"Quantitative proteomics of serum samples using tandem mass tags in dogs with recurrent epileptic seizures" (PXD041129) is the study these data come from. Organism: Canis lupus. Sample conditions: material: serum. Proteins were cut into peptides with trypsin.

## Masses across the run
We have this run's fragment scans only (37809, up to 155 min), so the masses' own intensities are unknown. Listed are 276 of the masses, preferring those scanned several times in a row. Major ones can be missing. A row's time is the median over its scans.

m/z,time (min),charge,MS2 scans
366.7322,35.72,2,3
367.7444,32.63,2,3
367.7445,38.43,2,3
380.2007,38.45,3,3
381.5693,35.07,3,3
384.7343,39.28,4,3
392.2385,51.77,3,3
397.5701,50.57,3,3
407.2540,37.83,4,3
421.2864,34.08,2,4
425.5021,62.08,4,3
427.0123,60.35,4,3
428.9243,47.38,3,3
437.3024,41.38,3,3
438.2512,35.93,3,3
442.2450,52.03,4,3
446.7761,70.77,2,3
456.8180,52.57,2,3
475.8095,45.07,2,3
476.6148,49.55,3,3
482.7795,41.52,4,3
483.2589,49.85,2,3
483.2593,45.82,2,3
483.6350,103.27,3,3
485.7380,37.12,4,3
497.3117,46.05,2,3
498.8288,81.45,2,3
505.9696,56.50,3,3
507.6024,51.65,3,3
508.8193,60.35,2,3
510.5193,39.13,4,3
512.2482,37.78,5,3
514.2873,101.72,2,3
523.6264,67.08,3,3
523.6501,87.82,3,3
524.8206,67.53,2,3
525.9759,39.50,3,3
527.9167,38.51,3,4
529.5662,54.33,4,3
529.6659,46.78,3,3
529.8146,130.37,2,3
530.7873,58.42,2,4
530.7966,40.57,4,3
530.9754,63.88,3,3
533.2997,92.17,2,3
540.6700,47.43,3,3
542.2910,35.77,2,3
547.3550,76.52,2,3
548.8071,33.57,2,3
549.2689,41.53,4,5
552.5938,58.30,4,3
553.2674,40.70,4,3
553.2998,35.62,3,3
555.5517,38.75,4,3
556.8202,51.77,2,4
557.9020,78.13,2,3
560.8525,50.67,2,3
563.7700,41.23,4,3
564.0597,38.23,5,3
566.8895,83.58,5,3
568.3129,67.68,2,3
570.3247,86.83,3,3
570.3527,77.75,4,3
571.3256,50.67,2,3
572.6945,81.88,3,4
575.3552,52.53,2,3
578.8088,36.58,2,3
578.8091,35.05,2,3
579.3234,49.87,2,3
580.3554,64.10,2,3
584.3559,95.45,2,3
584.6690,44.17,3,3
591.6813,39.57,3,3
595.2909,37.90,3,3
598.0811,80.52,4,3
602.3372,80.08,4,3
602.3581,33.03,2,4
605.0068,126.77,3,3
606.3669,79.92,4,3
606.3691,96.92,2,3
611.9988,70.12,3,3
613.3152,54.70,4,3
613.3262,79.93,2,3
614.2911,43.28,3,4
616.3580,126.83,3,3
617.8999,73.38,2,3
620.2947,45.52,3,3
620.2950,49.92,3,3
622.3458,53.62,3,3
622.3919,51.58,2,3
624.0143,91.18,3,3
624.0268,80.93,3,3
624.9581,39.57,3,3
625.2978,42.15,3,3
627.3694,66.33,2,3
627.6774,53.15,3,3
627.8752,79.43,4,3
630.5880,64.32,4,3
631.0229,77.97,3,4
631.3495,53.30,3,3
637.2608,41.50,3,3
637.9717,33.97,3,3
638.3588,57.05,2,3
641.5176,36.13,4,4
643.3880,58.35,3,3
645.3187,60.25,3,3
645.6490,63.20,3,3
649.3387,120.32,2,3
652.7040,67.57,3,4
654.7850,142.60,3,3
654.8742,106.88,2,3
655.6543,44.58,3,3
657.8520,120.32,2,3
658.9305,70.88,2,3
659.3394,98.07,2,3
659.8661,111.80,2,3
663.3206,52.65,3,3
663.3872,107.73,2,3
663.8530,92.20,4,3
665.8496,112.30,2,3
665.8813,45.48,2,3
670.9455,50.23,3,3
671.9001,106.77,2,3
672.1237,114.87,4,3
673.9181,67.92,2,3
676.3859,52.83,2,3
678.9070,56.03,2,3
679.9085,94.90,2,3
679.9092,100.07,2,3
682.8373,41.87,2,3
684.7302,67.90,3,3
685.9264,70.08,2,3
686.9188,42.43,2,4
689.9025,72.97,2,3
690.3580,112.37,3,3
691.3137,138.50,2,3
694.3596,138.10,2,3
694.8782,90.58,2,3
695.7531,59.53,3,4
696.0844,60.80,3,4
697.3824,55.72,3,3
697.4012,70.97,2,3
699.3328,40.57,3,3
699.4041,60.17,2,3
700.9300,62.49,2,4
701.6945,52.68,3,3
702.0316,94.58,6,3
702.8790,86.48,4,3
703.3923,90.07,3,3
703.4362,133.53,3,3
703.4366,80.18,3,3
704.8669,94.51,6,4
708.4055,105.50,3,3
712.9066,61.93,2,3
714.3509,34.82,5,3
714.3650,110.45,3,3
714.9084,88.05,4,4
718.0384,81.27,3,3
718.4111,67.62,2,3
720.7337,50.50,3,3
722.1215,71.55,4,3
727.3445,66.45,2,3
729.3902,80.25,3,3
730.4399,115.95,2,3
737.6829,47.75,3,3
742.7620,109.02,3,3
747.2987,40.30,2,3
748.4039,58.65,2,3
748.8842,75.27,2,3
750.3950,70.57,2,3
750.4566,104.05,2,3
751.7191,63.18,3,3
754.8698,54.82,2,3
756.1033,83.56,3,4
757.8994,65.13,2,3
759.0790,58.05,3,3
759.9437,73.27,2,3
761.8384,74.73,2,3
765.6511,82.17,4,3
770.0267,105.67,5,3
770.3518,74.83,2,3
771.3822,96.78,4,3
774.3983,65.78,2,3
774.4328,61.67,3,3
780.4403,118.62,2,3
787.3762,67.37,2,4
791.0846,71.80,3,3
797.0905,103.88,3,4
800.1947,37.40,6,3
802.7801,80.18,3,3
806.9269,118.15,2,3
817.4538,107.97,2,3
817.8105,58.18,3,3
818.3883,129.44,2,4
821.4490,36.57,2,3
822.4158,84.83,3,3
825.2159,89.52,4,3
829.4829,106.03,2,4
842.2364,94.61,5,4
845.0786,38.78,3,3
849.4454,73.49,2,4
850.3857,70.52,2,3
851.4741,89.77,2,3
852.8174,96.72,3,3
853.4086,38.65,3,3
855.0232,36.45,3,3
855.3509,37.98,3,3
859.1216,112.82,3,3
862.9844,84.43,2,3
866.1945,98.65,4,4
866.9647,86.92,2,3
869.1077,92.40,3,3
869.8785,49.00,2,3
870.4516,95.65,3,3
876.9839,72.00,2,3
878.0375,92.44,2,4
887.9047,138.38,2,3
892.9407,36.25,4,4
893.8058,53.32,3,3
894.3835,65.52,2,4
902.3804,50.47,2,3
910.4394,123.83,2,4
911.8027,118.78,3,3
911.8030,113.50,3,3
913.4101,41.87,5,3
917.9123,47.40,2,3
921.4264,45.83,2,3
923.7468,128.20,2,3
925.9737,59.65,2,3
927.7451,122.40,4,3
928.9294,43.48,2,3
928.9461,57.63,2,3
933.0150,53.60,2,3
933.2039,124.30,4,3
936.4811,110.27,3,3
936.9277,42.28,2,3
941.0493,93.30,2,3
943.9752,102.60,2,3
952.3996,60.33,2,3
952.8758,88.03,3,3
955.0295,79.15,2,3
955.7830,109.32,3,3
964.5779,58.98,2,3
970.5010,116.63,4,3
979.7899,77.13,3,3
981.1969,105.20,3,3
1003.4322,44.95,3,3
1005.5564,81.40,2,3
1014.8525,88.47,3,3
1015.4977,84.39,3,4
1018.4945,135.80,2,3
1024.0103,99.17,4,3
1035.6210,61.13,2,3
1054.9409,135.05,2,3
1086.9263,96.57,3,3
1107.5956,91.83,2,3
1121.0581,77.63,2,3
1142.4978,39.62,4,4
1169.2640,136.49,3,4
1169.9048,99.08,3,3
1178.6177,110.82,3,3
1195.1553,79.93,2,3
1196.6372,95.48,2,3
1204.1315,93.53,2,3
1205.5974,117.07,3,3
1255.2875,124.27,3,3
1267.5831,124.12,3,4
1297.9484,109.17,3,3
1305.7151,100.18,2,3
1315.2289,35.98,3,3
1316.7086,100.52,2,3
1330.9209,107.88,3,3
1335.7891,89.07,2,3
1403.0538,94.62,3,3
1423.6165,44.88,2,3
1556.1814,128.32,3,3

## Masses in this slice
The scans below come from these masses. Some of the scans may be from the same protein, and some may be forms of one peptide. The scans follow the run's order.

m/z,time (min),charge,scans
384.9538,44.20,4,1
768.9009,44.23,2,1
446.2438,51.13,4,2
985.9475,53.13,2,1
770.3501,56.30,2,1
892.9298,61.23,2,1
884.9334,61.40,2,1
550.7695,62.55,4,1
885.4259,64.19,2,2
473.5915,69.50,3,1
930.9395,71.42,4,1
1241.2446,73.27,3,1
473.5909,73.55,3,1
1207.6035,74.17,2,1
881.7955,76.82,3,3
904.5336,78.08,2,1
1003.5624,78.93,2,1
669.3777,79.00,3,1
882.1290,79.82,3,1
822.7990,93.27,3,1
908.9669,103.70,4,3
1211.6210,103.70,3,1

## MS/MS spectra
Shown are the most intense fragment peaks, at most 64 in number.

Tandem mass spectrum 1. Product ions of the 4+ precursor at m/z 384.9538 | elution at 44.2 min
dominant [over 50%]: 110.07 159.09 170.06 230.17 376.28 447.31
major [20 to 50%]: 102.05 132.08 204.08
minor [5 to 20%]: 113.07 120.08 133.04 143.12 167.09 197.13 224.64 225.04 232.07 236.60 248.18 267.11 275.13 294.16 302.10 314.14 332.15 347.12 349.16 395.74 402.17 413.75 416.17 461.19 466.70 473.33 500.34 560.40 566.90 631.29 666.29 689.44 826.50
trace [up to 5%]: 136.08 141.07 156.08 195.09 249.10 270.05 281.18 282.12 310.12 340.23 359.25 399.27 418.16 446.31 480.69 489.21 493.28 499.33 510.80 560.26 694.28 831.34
Assignment: WC[+57.0215]AVGHHEIAK[+229.1629]
How sure: 99%
Source protein: Serotransferrin (INHCA, A0A8C0TKF4)
Labelled peaks:
  376.28 y1
  447.31 y2
  560.40 y3
  689.44 y4
  826.50 y5
  413.75 y5++
  510.80 y7++
  347.12 b2
  418.16 b3
  489.21 b8++
  359.25 y1-NH3
  167.09 int GH-CO
  195.09 int GH
  204.08 int C[+57.0215]A-CO
  232.07 int C[+57.0215]A
  249.10 int HE-H2O
  267.11 int HE
  275.13 int HH
  294.16 int VGH
  332.15 int GHH
  461.19 int GHHE
  102.05 immonium E
  110.07 immonium H
  133.04 immonium C(cam)
  159.09 immonium W
  230.17 cleaved tag

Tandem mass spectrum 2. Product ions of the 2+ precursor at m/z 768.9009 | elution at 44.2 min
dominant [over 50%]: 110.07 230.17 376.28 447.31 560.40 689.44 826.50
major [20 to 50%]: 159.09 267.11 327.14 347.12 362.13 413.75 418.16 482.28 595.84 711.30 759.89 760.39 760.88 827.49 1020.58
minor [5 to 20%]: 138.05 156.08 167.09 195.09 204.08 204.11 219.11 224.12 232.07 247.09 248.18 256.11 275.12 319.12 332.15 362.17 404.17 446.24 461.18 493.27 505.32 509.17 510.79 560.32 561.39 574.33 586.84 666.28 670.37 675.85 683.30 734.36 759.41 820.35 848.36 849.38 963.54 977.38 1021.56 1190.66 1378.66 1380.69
Same neutral mass as scan 1, at another charge and at about the same time. The peaks in common include scan 1's b3, y1, y2, y3, y4, y5, y5++ and y7++.
Assignment: WC[+57.0215]AVGHHEIAK[+229.1629]
How sure: 99%
Source protein: Serotransferrin (INHCA, A0A8C0TKF4)
Labelled peaks:
  376.28 y1
  447.31 y2
  560.40 y3
  689.44 y4
  826.50 y5
  413.75 y5++
  963.54 y6
  482.28 y6++
  1020.58 y7
  510.79 y7++
  560.32 y8++
  1190.66 y9
  595.84 y9++
  675.85 y10++
  347.12 b2
  418.16 b3
  711.30 b6
  848.36 b7
  977.38 b8
  586.84 y9-H2O++
  319.12 a2
  759.89 parent-H2O++
  760.39 parent-NH3++
  167.09 int GH-CO
  195.09 int GH
  232.07 int C[+57.0215]A
  267.11 int HE
  275.12 int HH
  332.15 int GHH
  404.17 int HHE
  461.18 int GHHE
  110.07 immonium H
  159.09 immonium W
  230.17 cleaved tag

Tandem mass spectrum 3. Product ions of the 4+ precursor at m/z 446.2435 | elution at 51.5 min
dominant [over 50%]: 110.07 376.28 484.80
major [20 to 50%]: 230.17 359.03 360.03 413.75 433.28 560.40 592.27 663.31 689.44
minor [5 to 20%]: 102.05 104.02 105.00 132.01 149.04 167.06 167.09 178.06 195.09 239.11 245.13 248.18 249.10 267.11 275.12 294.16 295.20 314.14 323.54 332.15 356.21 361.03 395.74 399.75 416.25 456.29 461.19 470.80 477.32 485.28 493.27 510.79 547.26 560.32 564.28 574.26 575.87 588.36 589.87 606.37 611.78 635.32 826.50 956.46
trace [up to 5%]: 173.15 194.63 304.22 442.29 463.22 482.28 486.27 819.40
Relative to scan 2, the neutral mass is about 245.16 Da heavier. Recurring here: that scan's y1, y3, y4, y5, y5++, y6++, y7++ and y8++. Shifted by that mass: that scan's b2 to 592.27, b3 to 663.31, b6 to 956.46.
Assignment: [+229.1629]-W[+15.9949]C[+57.0215]AVGHHEIAK[+229.1629]
How sure: 75%
Source protein: Serotransferrin (INHCA, A0A8C0TKF4), if the peptide is right
Labelled peaks:
  376.28 y1
  560.40 y3
  689.44 y4
  826.50 y5
  413.75 y5++
  482.28 y6++
  510.79 y7++
  560.32 y8++
  592.27 b2
  663.31 b3
  819.40 b5
  956.46 b6
  547.26 b7++
  611.78 b8++
  574.26 b2-H2O
  564.28 a2
  635.32 a3
  167.09 int GH-CO
  195.09 int GH
  239.11 int HE-CO
  249.10 int HE-H2O
  267.11 int HE
  275.12 int HH
  294.16 int VGH
  332.15 int GHH
  461.19 int GHHE
  102.05 immonium E
  110.07 immonium H
  230.17 cleaved tag

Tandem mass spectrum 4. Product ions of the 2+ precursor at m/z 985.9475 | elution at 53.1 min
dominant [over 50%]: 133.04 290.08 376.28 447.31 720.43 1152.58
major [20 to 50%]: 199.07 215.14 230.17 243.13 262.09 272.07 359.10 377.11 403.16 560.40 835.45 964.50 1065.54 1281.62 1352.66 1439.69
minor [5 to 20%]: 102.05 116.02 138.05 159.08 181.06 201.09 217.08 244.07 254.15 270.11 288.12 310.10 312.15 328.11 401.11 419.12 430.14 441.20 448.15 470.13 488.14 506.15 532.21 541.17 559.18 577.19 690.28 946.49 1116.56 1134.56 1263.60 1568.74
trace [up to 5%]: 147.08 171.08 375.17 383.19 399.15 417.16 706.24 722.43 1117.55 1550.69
Assignment: IEC[+57.0215]ESAESTEDC[+57.0215]IAK[+229.1629]
How sure: 99%
Source protein: Serotransferrin (INHCA, A0A8C0TKF4)
Labelled peaks:
  376.28 y1
  447.31 y2
  560.40 y3
  720.43 y4
  835.45 y5
  964.50 y6
  1065.54 y7
  1152.58 y8
  1281.62 y9
  1352.66 y10
  1439.69 y11
  1568.74 y12
  243.13 b2
  403.16 b3
  690.28 b6
  946.49 y6-H2O
  1134.56 y8-H2O
  1263.60 y9-H2O
  215.14 a2
  375.17 a3
  159.08 int SA
  199.07 int ES-H2O
  201.09 int AE
  217.08 int ES
  262.09 int EC[+57.0215]-CO
  270.11 int ESA-H2O
  272.07 int EC[+57.0215]-H2O
  288.12 int ESA
  290.08 int EC[+57.0215]
  359.10 int C[+57.0215]ES-H2O
  377.11 int C[+57.0215]ES
  401.11 int EC[+57.0215]E-H2O
  417.16 int ESAE
  419.12 int EC[+57.0215]E
  448.15 int C[+57.0215]ESA
  506.15 int EC[+57.0215]ES
  102.05 immonium E
  133.04 immonium C(cam)
  230.17 cleaved tag

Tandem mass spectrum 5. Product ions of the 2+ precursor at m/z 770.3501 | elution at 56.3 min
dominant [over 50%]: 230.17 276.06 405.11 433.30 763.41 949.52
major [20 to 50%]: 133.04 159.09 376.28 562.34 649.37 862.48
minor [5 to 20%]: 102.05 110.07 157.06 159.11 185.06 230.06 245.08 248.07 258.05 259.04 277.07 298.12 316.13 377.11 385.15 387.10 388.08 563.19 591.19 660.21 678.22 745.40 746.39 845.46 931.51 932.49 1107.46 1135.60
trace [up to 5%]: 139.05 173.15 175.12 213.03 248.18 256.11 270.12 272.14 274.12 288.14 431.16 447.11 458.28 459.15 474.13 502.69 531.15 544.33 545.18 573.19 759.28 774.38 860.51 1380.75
Assignment: C[+57.0215]DEWSVNSEGK[+229.1629]
How sure: 99%
Source protein: Serotransferrin (INHCA, A0A8C0TKF4)
Labelled peaks:
  376.28 y1
  433.30 y2
  562.34 y3
  649.37 y4
  763.41 y5
  862.48 y6
  949.52 y7
  1135.60 y8
  276.06 b2
  405.11 b3
  591.19 b4
  678.22 b5
  544.33 y3-H2O
  745.40 y5-H2O
  746.39 y5-NH3
  845.46 y6-NH3
  931.51 y7-H2O
  932.49 y7-NH3
  258.05 b2-H2O
  387.10 b3-H2O
  660.21 b5-H2O
  759.28 b6-H2O
  133.04 a1
  248.07 a2
  377.11 a3
  563.19 a4
  245.08 int DE
  256.11 int WS-H2O
  274.12 int WS
  288.14 int EW-CO
  298.12 int EW-H2O
  316.13 int EW
  431.16 int DEW
  102.05 immonium E
  159.09 immonium W
  230.17 cleaved tag

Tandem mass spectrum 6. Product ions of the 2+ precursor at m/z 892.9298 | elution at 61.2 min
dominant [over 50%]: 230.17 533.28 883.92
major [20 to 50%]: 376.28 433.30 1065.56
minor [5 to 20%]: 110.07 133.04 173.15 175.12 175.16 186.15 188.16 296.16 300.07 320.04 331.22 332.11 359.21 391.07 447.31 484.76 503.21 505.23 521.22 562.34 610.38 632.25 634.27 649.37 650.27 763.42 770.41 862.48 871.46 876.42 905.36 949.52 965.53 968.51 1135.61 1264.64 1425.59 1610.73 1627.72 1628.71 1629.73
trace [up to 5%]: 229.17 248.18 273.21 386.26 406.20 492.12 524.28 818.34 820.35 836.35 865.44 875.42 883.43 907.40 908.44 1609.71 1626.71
Assignment: no reliable match

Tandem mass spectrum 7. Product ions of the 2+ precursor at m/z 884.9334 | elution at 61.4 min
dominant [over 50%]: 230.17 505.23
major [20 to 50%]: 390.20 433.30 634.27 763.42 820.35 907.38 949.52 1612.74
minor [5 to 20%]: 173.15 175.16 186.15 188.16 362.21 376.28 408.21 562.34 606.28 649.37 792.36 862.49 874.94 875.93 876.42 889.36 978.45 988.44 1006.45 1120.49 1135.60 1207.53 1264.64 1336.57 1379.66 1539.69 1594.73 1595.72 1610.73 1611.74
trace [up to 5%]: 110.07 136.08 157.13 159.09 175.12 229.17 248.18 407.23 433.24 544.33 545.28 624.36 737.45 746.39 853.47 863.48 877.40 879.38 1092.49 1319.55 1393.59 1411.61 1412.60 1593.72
Relative to scan 5, this peptide measures about 229.17 Da heavier. Shared peaks include that scan's y1, y2, y3, y4, y5, y6, y7 and y8. Moved by the same mass: scan 5's b2 to 505.23, b3 to 634.27, b4 to 820.35, b5 to 907.38.
Assignment: [+229.1629]-C[+57.0215]DEWSVNSEGK[+229.1629]
How sure: 99%
Source protein: Serotransferrin (INHCA, A0A8C0TKF4)
Labelled peaks:
  376.28 y1
  433.30 y2
  562.34 y3
  649.37 y4
  763.42 y5
  862.49 y6
  949.52 y7
  1135.60 y8
  1264.64 y9
  1379.66 y10
  390.20 b1
  505.23 b2
  634.27 b3
  820.35 b4
  907.38 b5
  1006.45 b6
  1120.49 b7
  1207.53 b8
  1336.57 b9
  1393.59 b10
  544.33 y3-H2O
  746.39 y5-NH3
  889.36 b5-H2O
  988.44 b6-H2O
  1319.55 b9-NH3
  362.21 a1
  606.28 a3
  792.36 a4
  879.38 a5
  978.45 a6
  1092.49 a7
  875.93 parent-H2O++
  876.42 parent-NH3++
  159.09 immonium W
  230.17 cleaved tag

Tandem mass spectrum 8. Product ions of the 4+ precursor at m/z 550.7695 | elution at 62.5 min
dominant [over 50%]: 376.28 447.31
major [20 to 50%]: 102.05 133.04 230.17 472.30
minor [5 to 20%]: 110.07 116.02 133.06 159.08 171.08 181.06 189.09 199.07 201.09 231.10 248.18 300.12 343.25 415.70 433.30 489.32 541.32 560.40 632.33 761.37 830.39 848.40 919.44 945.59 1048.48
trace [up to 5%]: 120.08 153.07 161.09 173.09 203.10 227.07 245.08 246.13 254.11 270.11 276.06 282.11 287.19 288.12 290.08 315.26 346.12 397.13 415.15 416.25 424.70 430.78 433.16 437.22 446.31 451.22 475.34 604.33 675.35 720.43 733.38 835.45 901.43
Against scan 4, this peptide measures about 229.17 Da heavier. Shared peaks include scan 4's y1, y2, y3, y4 and y5. Shifted by that mass: that scan's b2 to 472.30, b3 to 632.33, b6 to 919.44.
Assignment: [+229.1629]-IEC[+57.0215]ESAESTEDC[+57.0215]IAK[+229.1629]
How sure: 99%
Source protein: Serotransferrin (INHCA, A0A8C0TKF4)
Labelled peaks:
  376.28 y1
  447.31 y2
  560.40 y3
  720.43 y4
  835.45 y5
  343.25 b1
  472.30 b2
  632.33 b3
  761.37 b4
  848.40 b5
  919.44 b6
  1048.48 b7
  830.39 b5-H2O
  901.43 b6-H2O
  315.26 a1
  604.33 a3
  733.38 a4
  159.08 int SA
  161.09 int ST-CO
  171.08 int ST-H2O
  173.09 int AE-CO
  189.09 int ST
  201.09 int AE
  203.10 int TE-CO
  227.07 int ED-H2O
  231.10 int TE
  245.08 int ED
  270.11 int ESA-H2O
  276.06 int DC[+57.0215]
  288.12 int ESA
  290.08 int EC[+57.0215]
  346.12 int TED
  433.16 int STED
  102.05 immonium E
  133.04 immonium C(cam)
  230.17 cleaved tag

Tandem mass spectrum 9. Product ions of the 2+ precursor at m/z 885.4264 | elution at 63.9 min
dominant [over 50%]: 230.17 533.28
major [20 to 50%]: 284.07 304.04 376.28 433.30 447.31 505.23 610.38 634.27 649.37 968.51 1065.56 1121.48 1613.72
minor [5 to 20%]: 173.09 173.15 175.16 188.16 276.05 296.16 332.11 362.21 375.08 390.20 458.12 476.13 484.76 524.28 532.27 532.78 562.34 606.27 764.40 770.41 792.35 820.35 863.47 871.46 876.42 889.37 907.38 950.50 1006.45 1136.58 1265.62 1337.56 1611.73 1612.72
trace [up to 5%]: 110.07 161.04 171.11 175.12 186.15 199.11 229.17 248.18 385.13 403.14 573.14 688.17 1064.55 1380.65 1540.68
Against scan 7, this peptide measures about 0.99 Da heavier. Shared peaks include that scan's b3, b4, b5, b6, y1, y2, y3 and y4. Moved by the same mass: scan 7's b7 to 1121.48, b9 to 1337.56, y5 to 764.40, y6 to 863.47, y7 to 950.50.
Assignment: [+229.1629]-C[+57.0215]DEWSVN[+0.9840]SEGK[+229.1629]
How sure: 99%
Source protein: Serotransferrin (INHCA, A0A8C0TKF4)
Labelled peaks:
  376.28 y1
  433.30 y2
  562.34 y3
  649.37 y4
  764.40 y5
  863.47 y6
  950.50 y7
  1136.58 y8
  1265.62 y9
  1380.65 y10
  390.20 b1
  505.23 b2
  634.27 b3
  820.35 b4
  907.38 b5
  1006.45 b6
  1121.48 b7
  1337.56 b9
  889.37 b5-H2O
  362.21 a1
  606.27 a3
  792.35 a4
  876.42 parent-H2O++
  332.11 int N[+0.9840]SE
  230.17 cleaved tag

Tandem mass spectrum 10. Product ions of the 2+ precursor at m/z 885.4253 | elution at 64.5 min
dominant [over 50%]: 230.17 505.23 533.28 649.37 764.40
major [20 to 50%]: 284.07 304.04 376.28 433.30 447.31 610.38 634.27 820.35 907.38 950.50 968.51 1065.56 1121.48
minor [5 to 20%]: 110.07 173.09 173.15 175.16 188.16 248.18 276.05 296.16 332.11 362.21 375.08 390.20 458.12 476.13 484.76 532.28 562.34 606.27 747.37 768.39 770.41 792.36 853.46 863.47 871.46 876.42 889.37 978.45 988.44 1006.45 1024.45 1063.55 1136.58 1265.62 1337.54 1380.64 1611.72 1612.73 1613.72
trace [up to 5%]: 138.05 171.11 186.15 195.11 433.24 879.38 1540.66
Same precursor as scan 9. Recurring here: scan 9's y3, y4, y5, y6, y7, y8, y9 and y10.
Assignment: [+229.1629]-C[+57.0215]DEWSVN[+0.9840]SEGK[+229.1629]
How sure: 99%
Source protein: Serotransferrin (INHCA, A0A8C0TKF4)
Labelled peaks:
  376.28 y1
  433.30 y2
  562.34 y3
  649.37 y4
  764.40 y5
  863.47 y6
  950.50 y7
  1136.58 y8
  1265.62 y9
  1380.64 y10
  390.20 b1
  505.23 b2
  634.27 b3
  820.35 b4
  907.38 b5
  1006.45 b6
  1121.48 b7
  1337.54 b9
  747.37 y5-NH3
  889.37 b5-H2O
  988.44 b6-H2O
  362.21 a1
  606.27 a3
  792.36 a4
  978.45 a6
  876.42 parent-H2O++
  332.11 int N[+0.9840]SE
  230.17 cleaved tag

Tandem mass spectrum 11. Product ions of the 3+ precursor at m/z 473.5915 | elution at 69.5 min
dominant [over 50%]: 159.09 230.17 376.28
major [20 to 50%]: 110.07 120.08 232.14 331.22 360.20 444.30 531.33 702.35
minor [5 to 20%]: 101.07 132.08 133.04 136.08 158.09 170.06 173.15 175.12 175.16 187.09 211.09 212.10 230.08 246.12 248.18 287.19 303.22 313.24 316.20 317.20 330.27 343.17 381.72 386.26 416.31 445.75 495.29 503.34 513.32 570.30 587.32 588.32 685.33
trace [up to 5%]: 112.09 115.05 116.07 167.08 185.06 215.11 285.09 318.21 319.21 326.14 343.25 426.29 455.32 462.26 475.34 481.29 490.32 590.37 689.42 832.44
Assignment: [+229.1629]-TISWN[+0.9840]NLQGR
How sure: 99%
Source protein: Serotransferrin (INHCA, A0A8C0TKF4)
Labelled peaks:
  175.12 y1
  232.14 y2
  360.20 y3
  587.32 y5
  702.35 y6
  331.22 b1
  444.30 b2
  531.33 b3
  832.44 b5
  158.09 y1-NH3
  215.11 y2-NH3
  343.17 y3-NH3
  570.30 y5-NH3
  685.33 y6-NH3
  426.29 b2-H2O
  513.32 b3-H2O
  303.22 a1
  416.31 a2
  503.34 a3
  230.08 int N[+0.9840]N
  101.07 immonium Q
  112.09 immonium R-NH3
  159.09 immonium W
  230.17 cleaved tag

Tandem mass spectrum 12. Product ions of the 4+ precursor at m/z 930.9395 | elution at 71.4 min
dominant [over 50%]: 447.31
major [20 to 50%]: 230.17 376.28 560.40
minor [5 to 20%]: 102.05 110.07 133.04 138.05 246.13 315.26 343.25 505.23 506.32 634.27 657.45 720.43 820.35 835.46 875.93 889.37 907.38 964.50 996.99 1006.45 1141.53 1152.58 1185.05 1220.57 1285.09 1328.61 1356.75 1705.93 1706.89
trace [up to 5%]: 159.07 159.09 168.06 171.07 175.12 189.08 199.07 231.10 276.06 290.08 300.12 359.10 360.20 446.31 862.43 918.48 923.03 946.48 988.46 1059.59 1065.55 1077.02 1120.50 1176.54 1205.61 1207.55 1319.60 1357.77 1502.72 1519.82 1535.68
Relative to scan 8, the neutral mass is about 1520.68 Da heavier. The peaks in common include scan 8's y1, y2, y3, y4 and y5.
Assignment: [+229.1629]-C[+57.0215]DEWSVNSEGK[+229.1629]IEC[+57.0215]ESAESTEDC[+57.0215]IAK[+229.1629]
How sure: 99%
Source protein: Serotransferrin (INHCA, A0A8C0TKF4)
Labelled peaks:
  376.28 y1
  447.31 y2
  560.40 y3
  720.43 y4
  835.46 y5
  964.50 y6
  1065.55 y7
  1152.58 y8
  505.23 b2
  634.27 b3
  820.35 b4
  907.38 b5
  1006.45 b6
  1120.50 b7
  875.93 b11++
  996.99 b13++
  1077.02 b14++
  1141.53 b15++
  1185.05 b16++
  1220.57 b17++
  1285.09 b18++
  1328.61 b19++
  946.48 y6-H2O
  889.37 b5-H2O
  1176.54 b16-NH3++
  1319.60 b19-H2O++
  231.10 int TE
  276.06 int DC[+57.0215]
  290.08 int EC[+57.0215]
  159.09 immonium W
  230.17 cleaved tag

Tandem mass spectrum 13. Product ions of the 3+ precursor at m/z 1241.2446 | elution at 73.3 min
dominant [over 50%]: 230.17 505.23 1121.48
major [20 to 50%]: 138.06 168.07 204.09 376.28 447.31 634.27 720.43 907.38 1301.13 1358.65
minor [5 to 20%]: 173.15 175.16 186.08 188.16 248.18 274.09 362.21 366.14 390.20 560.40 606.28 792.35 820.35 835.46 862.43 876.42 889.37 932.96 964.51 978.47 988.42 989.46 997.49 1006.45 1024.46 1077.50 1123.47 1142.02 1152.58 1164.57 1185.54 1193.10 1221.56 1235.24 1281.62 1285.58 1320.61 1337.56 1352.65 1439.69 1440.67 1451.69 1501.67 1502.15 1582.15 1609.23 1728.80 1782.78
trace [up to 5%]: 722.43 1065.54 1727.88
Compared with scan 12, the neutral mass is about 0.98 Da heavier. Recurring here: scan 12's y1, y2, y3, y4, y5, y6, y7 and y8. Moved by the same mass, divided by the ion's charge: that scan's b7 to 1121.48, b11++ to 876.42, b13++ to 997.49, b14++ to 1077.50, b15++ to 1142.02.
Assignment: [+229.1629]-C[+57.0215]DEWSVN[+0.9840]SEGK[+229.1629]IEC[+57.0215]ESAESTEDC[+57.0215]IAK[+229.1629]
How sure: 99%
Source protein: Serotransferrin (INHCA, A0A8C0TKF4)
Labelled peaks:
  376.28 y1
  447.31 y2
  560.40 y3
  720.43 y4
  835.46 y5
  964.51 y6
  1065.54 y7
  1152.58 y8
  1281.62 y9
  1352.65 y10
  1439.69 y11
  1164.57 y16++
  1193.10 y17++
  1301.13 y19++
  1358.65 y20++
  1451.69 y22++
  1609.23 y24++
  390.20 b1
  505.23 b2
  634.27 b3
  820.35 b4
  907.38 b5
  1006.45 b6
  1121.48 b7
  1337.56 b9
  876.42 b11++
  932.96 b12++
  997.49 b13++
  1077.50 b14++
  1142.02 b15++
  1185.54 b16++
  1285.58 b18++
  1501.67 b22++
  889.37 b5-H2O
  362.21 a1
  606.28 a3
  1235.24 parent-H2O+++
  230.17 cleaved tag

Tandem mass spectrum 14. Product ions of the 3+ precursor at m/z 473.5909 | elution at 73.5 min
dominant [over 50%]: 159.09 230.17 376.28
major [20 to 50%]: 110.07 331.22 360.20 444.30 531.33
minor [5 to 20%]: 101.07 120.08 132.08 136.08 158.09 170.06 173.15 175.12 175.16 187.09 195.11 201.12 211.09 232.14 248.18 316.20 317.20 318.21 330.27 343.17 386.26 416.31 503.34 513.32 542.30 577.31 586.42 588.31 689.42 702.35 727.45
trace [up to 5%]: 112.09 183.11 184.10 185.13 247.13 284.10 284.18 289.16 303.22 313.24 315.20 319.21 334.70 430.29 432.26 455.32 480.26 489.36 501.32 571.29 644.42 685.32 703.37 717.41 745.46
The same precursor as scan 11, but 4 min later. A modification may sit on another residue here, which would move the fragments between the two sites. The peaks in common include scan 11's b1, b2, b3, y1, y2, y3 and y6.
Assignment: [+229.1629]-TISWNN[+0.9840]LQGR
How sure: 90%
Source protein: Serotransferrin (INHCA, A0A8C0TKF4)
Labelled peaks:
  175.12 y1
  232.14 y2
  360.20 y3
  588.31 y5
  702.35 y6
  331.22 b1
  444.30 b2
  531.33 b3
  717.41 b4
  158.09 y1-NH3
  343.17 y3-NH3
  571.29 y5-NH3
  685.32 y6-NH3
  513.32 b3-H2O
  303.22 a1
  416.31 a2
  503.34 a3
  689.42 a4
  183.11 int IS-H2O
  201.12 int IS
  101.07 immonium Q
  112.09 immonium R-NH3
  159.09 immonium W
  230.17 cleaved tag

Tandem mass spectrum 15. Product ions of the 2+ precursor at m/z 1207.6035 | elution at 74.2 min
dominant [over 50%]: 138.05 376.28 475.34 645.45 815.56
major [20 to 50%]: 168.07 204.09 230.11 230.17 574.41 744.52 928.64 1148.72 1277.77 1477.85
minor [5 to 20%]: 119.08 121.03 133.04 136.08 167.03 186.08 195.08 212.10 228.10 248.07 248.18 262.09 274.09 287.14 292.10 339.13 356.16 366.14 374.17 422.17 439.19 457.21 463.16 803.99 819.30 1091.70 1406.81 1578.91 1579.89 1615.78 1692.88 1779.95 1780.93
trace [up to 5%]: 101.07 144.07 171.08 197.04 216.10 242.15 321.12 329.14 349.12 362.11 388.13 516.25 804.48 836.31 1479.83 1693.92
Assignment: TQGSTC[+57.0215]SNTAEEGYLAVAVVK[+229.1629]
How sure: 99%
Source protein: Serotransferrin (INHCA, A0A8C0TKF4)
Labelled peaks:
  376.28 y1
  475.34 y2
  574.41 y3
  645.45 y4
  744.52 y5
  815.56 y6
  928.64 y7
  1091.70 y8
  1148.72 y9
  1277.77 y10
  1406.81 y11
  1477.85 y12
  230.11 b2
  287.14 b3
  374.17 b4
  836.31 b8
  212.10 b2-H2O
  356.16 b4-H2O
  457.21 b5-H2O
  819.30 b8-NH3
  216.10 int NT
  242.15 int AVA
  248.07 int C[+57.0215]S
  262.09 int TC[+57.0215]
  349.12 int STC[+57.0215]
  362.11 int C[+57.0215]SN
  463.16 int TC[+57.0215]SN
  101.07 immonium Q
  133.04 immonium C(cam)
  136.08 immonium Y
  230.17 cleaved tag

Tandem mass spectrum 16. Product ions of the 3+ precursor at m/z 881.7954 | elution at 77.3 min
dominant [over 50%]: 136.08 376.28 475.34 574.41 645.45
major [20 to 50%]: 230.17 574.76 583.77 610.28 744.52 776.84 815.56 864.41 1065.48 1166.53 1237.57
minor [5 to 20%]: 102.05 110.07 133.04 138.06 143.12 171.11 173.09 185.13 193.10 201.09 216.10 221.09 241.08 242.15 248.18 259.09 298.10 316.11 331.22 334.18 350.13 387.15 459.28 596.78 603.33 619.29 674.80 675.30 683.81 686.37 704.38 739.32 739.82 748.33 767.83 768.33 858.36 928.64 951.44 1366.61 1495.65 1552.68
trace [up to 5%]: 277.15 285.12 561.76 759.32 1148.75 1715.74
Compared with scan 15, this peptide measures about 229.17 Da heavier. Shared peaks include scan 15's y1, y2, y3, y4, y5, y6 and y7. Moved by the same mass: that scan's b2 to 459.28, b4 to 603.33, b8 to 1065.48.
Assignment: [+229.1629]-TQGSTC[+57.0215]SNTAEEGYLAVAVVK[+229.1629]
How sure: 99%
Source protein: Serotransferrin (INHCA, A0A8C0TKF4)
Labelled peaks:
  376.28 y1
  475.34 y2
  574.41 y3
  645.45 y4
  744.52 y5
  815.56 y6
  928.64 y7
  331.22 b1
  459.28 b2
  603.33 b4
  704.38 b5
  864.41 b6
  951.44 b7
  1065.48 b8
  1166.53 b9
  1237.57 b10
  1366.61 b11
  1495.65 b12
  1552.68 b13
  1715.74 b14
  686.37 b5-H2O
  143.12 int AV-CO
  171.11 int AV
  173.09 int TA
  185.13 int LA
  193.10 int GY-CO
  201.09 int AE
  216.10 int NT
  221.09 int GY
  241.08 int EE-H2O
  242.15 int AVA
  259.09 int EE
  277.15 int YL
  298.10 int EEG-H2O
  316.11 int EEG
  334.18 int GYL
  350.13 int EGY
  387.15 int AEEG
  102.05 immonium E
  133.04 immonium C(cam)
  136.08 immonium Y
  230.17 cleaved tag

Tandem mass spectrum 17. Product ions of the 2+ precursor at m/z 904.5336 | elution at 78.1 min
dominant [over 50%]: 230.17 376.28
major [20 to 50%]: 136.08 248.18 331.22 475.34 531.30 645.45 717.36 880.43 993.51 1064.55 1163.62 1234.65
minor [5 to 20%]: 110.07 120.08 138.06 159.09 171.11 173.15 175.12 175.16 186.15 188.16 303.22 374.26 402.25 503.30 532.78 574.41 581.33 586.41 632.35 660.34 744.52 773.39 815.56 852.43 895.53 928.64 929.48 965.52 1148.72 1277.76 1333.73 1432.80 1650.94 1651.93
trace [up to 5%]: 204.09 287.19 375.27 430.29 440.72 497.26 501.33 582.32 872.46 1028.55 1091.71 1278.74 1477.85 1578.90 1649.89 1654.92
Compared with scan 15, this peptide measures about 606.14 Da lighter. Shared peaks include that scan's y3, y4, y5, y6, y7, y8, y9 and y12.
Assignment: [+229.1629]-TAEEGYLAVAVVK[+229.1629]
How sure: 99%
Source protein: Serotransferrin (INHCA, A0A8C0TKF4)
Labelled peaks:
  376.28 y1
  475.34 y2
  574.41 y3
  645.45 y4
  744.52 y5
  815.56 y6
  928.64 y7
  1091.71 y8
  1148.72 y9
  1477.85 y12
  331.22 b1
  402.25 b2
  531.30 b3
  660.34 b4
  717.36 b5
  880.43 b6
  993.51 b7
  1064.55 b8
  1163.62 b9
  1234.65 b10
  1333.73 b11
  1432.80 b12
  303.22 a1
  374.26 a2
  503.30 a3
  632.35 a4
  852.43 a6
  965.52 a7
  895.53 parent-H2O++
  171.11 int AV
  136.08 immonium Y
  230.17 cleaved tag

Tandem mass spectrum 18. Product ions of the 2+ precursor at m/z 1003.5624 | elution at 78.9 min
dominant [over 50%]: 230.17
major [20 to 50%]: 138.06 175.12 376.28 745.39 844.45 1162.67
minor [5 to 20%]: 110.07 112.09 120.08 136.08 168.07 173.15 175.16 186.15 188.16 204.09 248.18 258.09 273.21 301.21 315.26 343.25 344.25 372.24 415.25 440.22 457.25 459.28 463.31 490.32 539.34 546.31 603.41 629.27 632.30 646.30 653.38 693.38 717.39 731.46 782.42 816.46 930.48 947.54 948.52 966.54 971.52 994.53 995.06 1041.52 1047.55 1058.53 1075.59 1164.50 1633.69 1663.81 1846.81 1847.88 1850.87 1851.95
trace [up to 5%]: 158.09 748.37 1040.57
Assignment: [+229.1629]-GQC[+57.0215]GLVPVLAENYK[+229.1629]
How sure: 99%
Source protein: Serotransferrin (INHCA, A0A8C0TKF4)
Labelled peaks:
  376.28 y1
  539.34 y2
  653.38 y3
  782.42 y4
  966.54 y6
  1162.67 y8
  415.25 b2
  632.30 b4
  745.39 b5
  844.45 b6
  1040.57 b8
  717.39 a5
  816.46 a6
  136.08 immonium Y
  230.17 cleaved tag

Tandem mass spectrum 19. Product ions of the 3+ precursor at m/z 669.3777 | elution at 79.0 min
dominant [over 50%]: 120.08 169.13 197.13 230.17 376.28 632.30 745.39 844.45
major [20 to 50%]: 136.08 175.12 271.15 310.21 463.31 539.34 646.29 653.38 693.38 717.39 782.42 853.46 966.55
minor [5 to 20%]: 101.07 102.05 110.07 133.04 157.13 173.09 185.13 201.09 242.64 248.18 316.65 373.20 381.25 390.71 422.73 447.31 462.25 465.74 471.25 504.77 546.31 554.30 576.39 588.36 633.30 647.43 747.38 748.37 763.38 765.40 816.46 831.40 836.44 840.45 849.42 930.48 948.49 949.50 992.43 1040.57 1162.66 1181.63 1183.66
The same neutral mass as scan 18, at another charge and at about the same time. The peaks in common include that scan's b6, b8, y1, y2, y3, y4, y6 and y8.
Assignment: [+229.1629]-GQC[+57.0215]GLVPVLAENYK[+229.1629]
How sure: 99%
Source protein: Serotransferrin (INHCA, A0A8C0TKF4)
Labelled peaks:
  376.28 y1
  539.34 y2
  653.38 y3
  782.42 y4
  853.46 y5
  966.55 y6
  1162.66 y8
  632.30 b4
  745.39 b5
  844.45 b6
  1040.57 b8
  765.40 y4-NH3
  836.44 y5-NH3
  717.39 a5
  816.46 a6
  310.21 int LVP
  381.25 int PVLA
  101.07 immonium Q
  102.05 immonium E
  133.04 immonium C(cam)
  136.08 immonium Y
  230.17 cleaved tag

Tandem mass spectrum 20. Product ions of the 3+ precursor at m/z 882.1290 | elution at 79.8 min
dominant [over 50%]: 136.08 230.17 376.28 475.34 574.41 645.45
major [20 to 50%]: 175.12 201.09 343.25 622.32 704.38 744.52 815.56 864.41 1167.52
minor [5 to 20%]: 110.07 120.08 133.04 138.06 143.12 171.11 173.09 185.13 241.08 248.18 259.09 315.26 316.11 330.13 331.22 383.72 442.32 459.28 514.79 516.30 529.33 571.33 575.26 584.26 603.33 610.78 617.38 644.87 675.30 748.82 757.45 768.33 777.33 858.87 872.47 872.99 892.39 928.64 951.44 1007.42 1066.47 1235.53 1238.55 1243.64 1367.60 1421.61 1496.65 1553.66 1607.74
Compared with scan 16, this peptide measures about 1.00 Da heavier. Recurring here: that scan's b7, y1, y2, y3, y4, y5, y6 and y7. Shifted by that mass: scan 16's b8 to 1066.47, b9 to 1167.52, b10 to 1238.55, b11 to 1367.60, b12 to 1496.65.
Assignment: [+229.1629]-TQGSTC[+57.0215]SN[+0.9840]TAEEGYLAVAVVK[+229.1629]
How sure: 90%
Source protein: Serotransferrin (INHCA, A0A8C0TKF4)
Labelled peaks:
  376.28 y1
  475.34 y2
  574.41 y3
  645.45 y4
  744.52 y5
  815.56 y6
  928.64 y7
  331.22 b1
  459.28 b2
  516.30 b3
  603.33 b4
  704.38 b5
  864.41 b6
  951.44 b7
  1066.47 b8
  1167.52 b9
  1238.55 b10
  1367.60 b11
  1496.65 b12
  1553.66 b13
  143.12 int AV-CO
  171.11 int AV
  173.09 int TA
  185.13 int LA
  201.09 int AE
  241.08 int EE-H2O
  259.09 int EE
  316.11 int EEG
  330.13 int AEE
  133.04 immonium C(cam)
  136.08 immonium Y
  230.17 cleaved tag

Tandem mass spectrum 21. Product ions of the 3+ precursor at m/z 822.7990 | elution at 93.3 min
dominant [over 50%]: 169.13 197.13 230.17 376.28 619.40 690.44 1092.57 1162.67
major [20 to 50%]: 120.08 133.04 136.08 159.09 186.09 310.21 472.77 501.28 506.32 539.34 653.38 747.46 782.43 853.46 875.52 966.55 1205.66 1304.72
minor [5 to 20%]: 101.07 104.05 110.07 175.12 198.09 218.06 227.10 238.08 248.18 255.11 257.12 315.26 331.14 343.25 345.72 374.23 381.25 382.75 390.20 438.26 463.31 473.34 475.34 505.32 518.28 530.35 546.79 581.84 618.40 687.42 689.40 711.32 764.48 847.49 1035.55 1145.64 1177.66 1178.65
Relative to scan 19, this peptide measures about 460.26 Da heavier. Recurring here: scan 19's y1, y2, y3, y4, y5, y6 and y8. Moved by the same mass: that scan's b4 to 1092.57 (b8 here), b5 to 1205.66 (b9 here), b6 to 1304.72 (b10 here).
Assignment: [+229.1629]-IYIAGQC[+57.0215]GLVPVLAENYK[+229.1629]
How sure: 99%
Source protein: Serotransferrin (INHCA, A0A8C0TKF4)
Labelled peaks:
  376.28 y1
  539.34 y2
  653.38 y3
  782.43 y4
  853.46 y5
  966.55 y6
  1162.67 y8
  581.84 y8++
  343.25 b1
  506.32 b2
  619.40 b3
  690.44 b4
  747.46 b5
  875.52 b6
  1035.55 b7
  1092.57 b8
  1205.66 b9
  1304.72 b10
  1145.64 y8-NH3
  315.26 a1
  1177.66 a9
  169.13 int VP-CO
  186.09 int GQ
  197.13 int VP
  218.06 int C[+57.0215]G
  257.12 int AGQ
  310.21 int LVP
  331.14 int C[+57.0215]GL
  381.25 int PVLA
  101.07 immonium Q
  133.04 immonium C(cam)
  136.08 immonium Y
  230.17 cleaved tag

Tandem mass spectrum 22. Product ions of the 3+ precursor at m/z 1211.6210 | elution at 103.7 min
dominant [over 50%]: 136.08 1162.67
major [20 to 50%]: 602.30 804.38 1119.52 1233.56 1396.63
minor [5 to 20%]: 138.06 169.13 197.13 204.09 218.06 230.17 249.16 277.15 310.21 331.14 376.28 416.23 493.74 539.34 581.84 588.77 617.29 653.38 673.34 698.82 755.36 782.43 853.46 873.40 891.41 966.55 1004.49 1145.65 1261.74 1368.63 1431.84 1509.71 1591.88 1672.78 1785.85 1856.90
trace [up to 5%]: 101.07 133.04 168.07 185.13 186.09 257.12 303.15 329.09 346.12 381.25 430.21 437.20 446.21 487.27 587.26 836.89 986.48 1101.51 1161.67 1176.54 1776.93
Relative to scan 21, this peptide measures about 1166.47 Da heavier. Shared peaks include that scan's y1, y2, y3, y4, y5, y6, y8 and y8++. Shifted by that mass: scan 21's b1 to 1509.71 (b13 here), b2 to 1672.78 (b14 here), b3 to 1785.85 (b15 here), b4 to 1856.90 (b16 here).
Assignment: [+229.1629]-GEADAMSLDGGYIYIAGQC[+57.0215]GLVPVLAENYK[+229.1629]
How sure: 99%
Source protein: Serotransferrin (INHCA, A0A8C0TKF4)
Labelled peaks:
  376.28 y1
  539.34 y2
  653.38 y3
  782.43 y4
  853.46 y5
  966.55 y6
  1162.67 y8
  581.84 y8++
  1261.74 y9
  1431.84 y11
  1591.88 y12
  416.23 b2
  487.27 b3
  602.30 b4
  673.34 b5
  804.38 b6
  891.41 b7
  1004.49 b8
  1119.52 b9
  1176.54 b10
  1233.56 b11
  1396.63 b12
  1509.71 b13
  1672.78 b14
  1785.85 b15
  1856.90 b16
  1145.65 y8-NH3
  873.40 b7-H2O
  986.48 b8-H2O
  1101.51 b9-H2O
  1368.63 a12
  169.13 int VP-CO
  185.13 int IA
  186.09 int GQ
  197.13 int VP
  218.06 int C[+57.0215]G
  249.16 int YI-CO
  257.12 int AGQ
  277.15 int YI
  310.21 int LVP
  331.14 int C[+57.0215]GL
  346.12 int GQC[+57.0215]
  381.25 int PVLA
  101.07 immonium Q
  133.04 immonium C(cam)
  136.08 immonium Y
  230.17 cleaved tag

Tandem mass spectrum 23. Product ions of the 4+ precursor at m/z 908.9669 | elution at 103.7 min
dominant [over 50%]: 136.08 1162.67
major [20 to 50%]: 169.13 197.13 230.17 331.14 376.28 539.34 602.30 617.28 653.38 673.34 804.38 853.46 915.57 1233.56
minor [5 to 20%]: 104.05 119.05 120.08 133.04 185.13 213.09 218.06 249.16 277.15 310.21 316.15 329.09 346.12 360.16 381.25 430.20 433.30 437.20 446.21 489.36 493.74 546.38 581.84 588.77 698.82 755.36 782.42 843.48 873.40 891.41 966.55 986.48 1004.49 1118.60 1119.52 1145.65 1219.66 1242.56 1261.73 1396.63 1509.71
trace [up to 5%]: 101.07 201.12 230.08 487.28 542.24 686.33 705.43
The same neutral mass as scan 22, at another charge and at about the same time. Recurring here: scan 22's y2, y3, y4, y5, y6, y8, y8++ and y9.
Assignment: [+229.1629]-GEADAMSLDGGYIYIAGQC[+57.0215]GLVPVLAENYK[+229.1629]
How sure: 99%
Source protein: Serotransferrin (INHCA, A0A8C0TKF4)
Labelled peaks:
  376.28 y1
  539.34 y2
  653.38 y3
  782.42 y4
  853.46 y5
  966.55 y6
  1162.67 y8
  581.84 y8++
  1261.73 y9
  487.28 b3
  602.30 b4
  673.34 b5
  804.38 b6
  891.41 b7
  1004.49 b8
  1119.52 b9
  1233.56 b11
  1396.63 b12
  1509.71 b13
  1145.65 y8-NH3
  873.40 b7-H2O
  986.48 b8-H2O
  169.13 int VP-CO
  185.13 int IA
  197.13 int VP
  201.12 int SL
  218.06 int C[+57.0215]G
  230.08 int DGG
  249.16 int YI-CO
  277.15 int YI
  310.21 int LVP
  316.15 int SLD
  331.14 int C[+57.0215]GL
  346.12 int GQC[+57.0215]
  381.25 int PVLA
  101.07 immonium Q
  104.05 immonium M
  133.04 immonium C(cam)
  136.08 immonium Y
  230.17 cleaved tag

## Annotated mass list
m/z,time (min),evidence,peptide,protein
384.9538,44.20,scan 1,WC[+57.0215]AVGHHEIAK[+229.1629],INHCA
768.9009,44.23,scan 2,WC[+57.0215]AVGHHEIAK[+229.1629],INHCA
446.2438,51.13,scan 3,[+229.1629]-W[+15.9949]C[+57.0215]AVGHHEIAK[+229.1629] (uncertain),"INHCA, if the peptide is right"
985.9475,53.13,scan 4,IEC[+57.0215]ESAESTEDC[+57.0215]IAK[+229.1629],INHCA
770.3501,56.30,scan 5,C[+57.0215]DEWSVNSEGK[+229.1629],INHCA
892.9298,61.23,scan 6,unknown,-
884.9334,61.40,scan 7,[+229.1629]-C[+57.0215]DEWSVNSEGK[+229.1629],INHCA
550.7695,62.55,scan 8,[+229.1629]-IEC[+57.0215]ESAESTEDC[+57.0215]IAK[+229.1629],INHCA
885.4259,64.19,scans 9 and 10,[+229.1629]-C[+57.0215]DEWSVN[+0.9840]SEGK[+229.1629],INHCA
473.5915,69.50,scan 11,[+229.1629]-TISWN[+0.9840]NLQGR,INHCA
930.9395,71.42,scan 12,[+229.1629]-C[+57.0215]DEWSVNSEGK[+229.1629]IEC[+57.0215]ESAESTEDC[+57.0215]IAK[+229.1629],INHCA
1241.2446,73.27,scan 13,[+229.1629]-C[+57.0215]DEWSVN[+0.9840]SEGK[+229.1629]IEC[+57.0215]ESAESTEDC[+57.0215]IAK[+229.1629],INHCA
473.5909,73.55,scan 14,[+229.1629]-TISWNN[+0.9840]LQGR,INHCA
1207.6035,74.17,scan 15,TQGSTC[+57.0215]SNTAEEGYLAVAVVK[+229.1629],INHCA
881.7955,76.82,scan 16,[+229.1629]-TQGSTC[+57.0215]SNTAEEGYLAVAVVK[+229.1629],INHCA
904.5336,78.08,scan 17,[+229.1629]-TAEEGYLAVAVVK[+229.1629],INHCA
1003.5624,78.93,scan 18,[+229.1629]-GQC[+57.0215]GLVPVLAENYK[+229.1629],INHCA
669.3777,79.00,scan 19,[+229.1629]-GQC[+57.0215]GLVPVLAENYK[+229.1629],INHCA
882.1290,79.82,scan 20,[+229.1629]-TQGSTC[+57.0215]SN[+0.9840]TAEEGYLAVAVVK[+229.1629],INHCA
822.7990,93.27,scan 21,[+229.1629]-IYIAGQC[+57.0215]GLVPVLAENYK[+229.1629],INHCA
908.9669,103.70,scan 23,[+229.1629]-GEADAMSLDGGYIYIAGQC[+57.0215]GLVPVLAENYK[+229.1629],INHCA
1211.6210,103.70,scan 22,[+229.1629]-GEADAMSLDGGYIYIAGQC[+57.0215]GLVPVLAENYK[+229.1629],INHCA

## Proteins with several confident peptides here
- Scans 1, 2, 4, 5, 7, 8, 9, 10, 11, 12, 13, 14, 15, 16, 17, 18, 19, 20, 21, 22 and 23: 10 peptides of Serotransferrin (INHCA, A0A8C0TKF4). These scans cover residues 417-453, 457-507 and 512-521 of its 756 residues. Scan 3 may belong here too.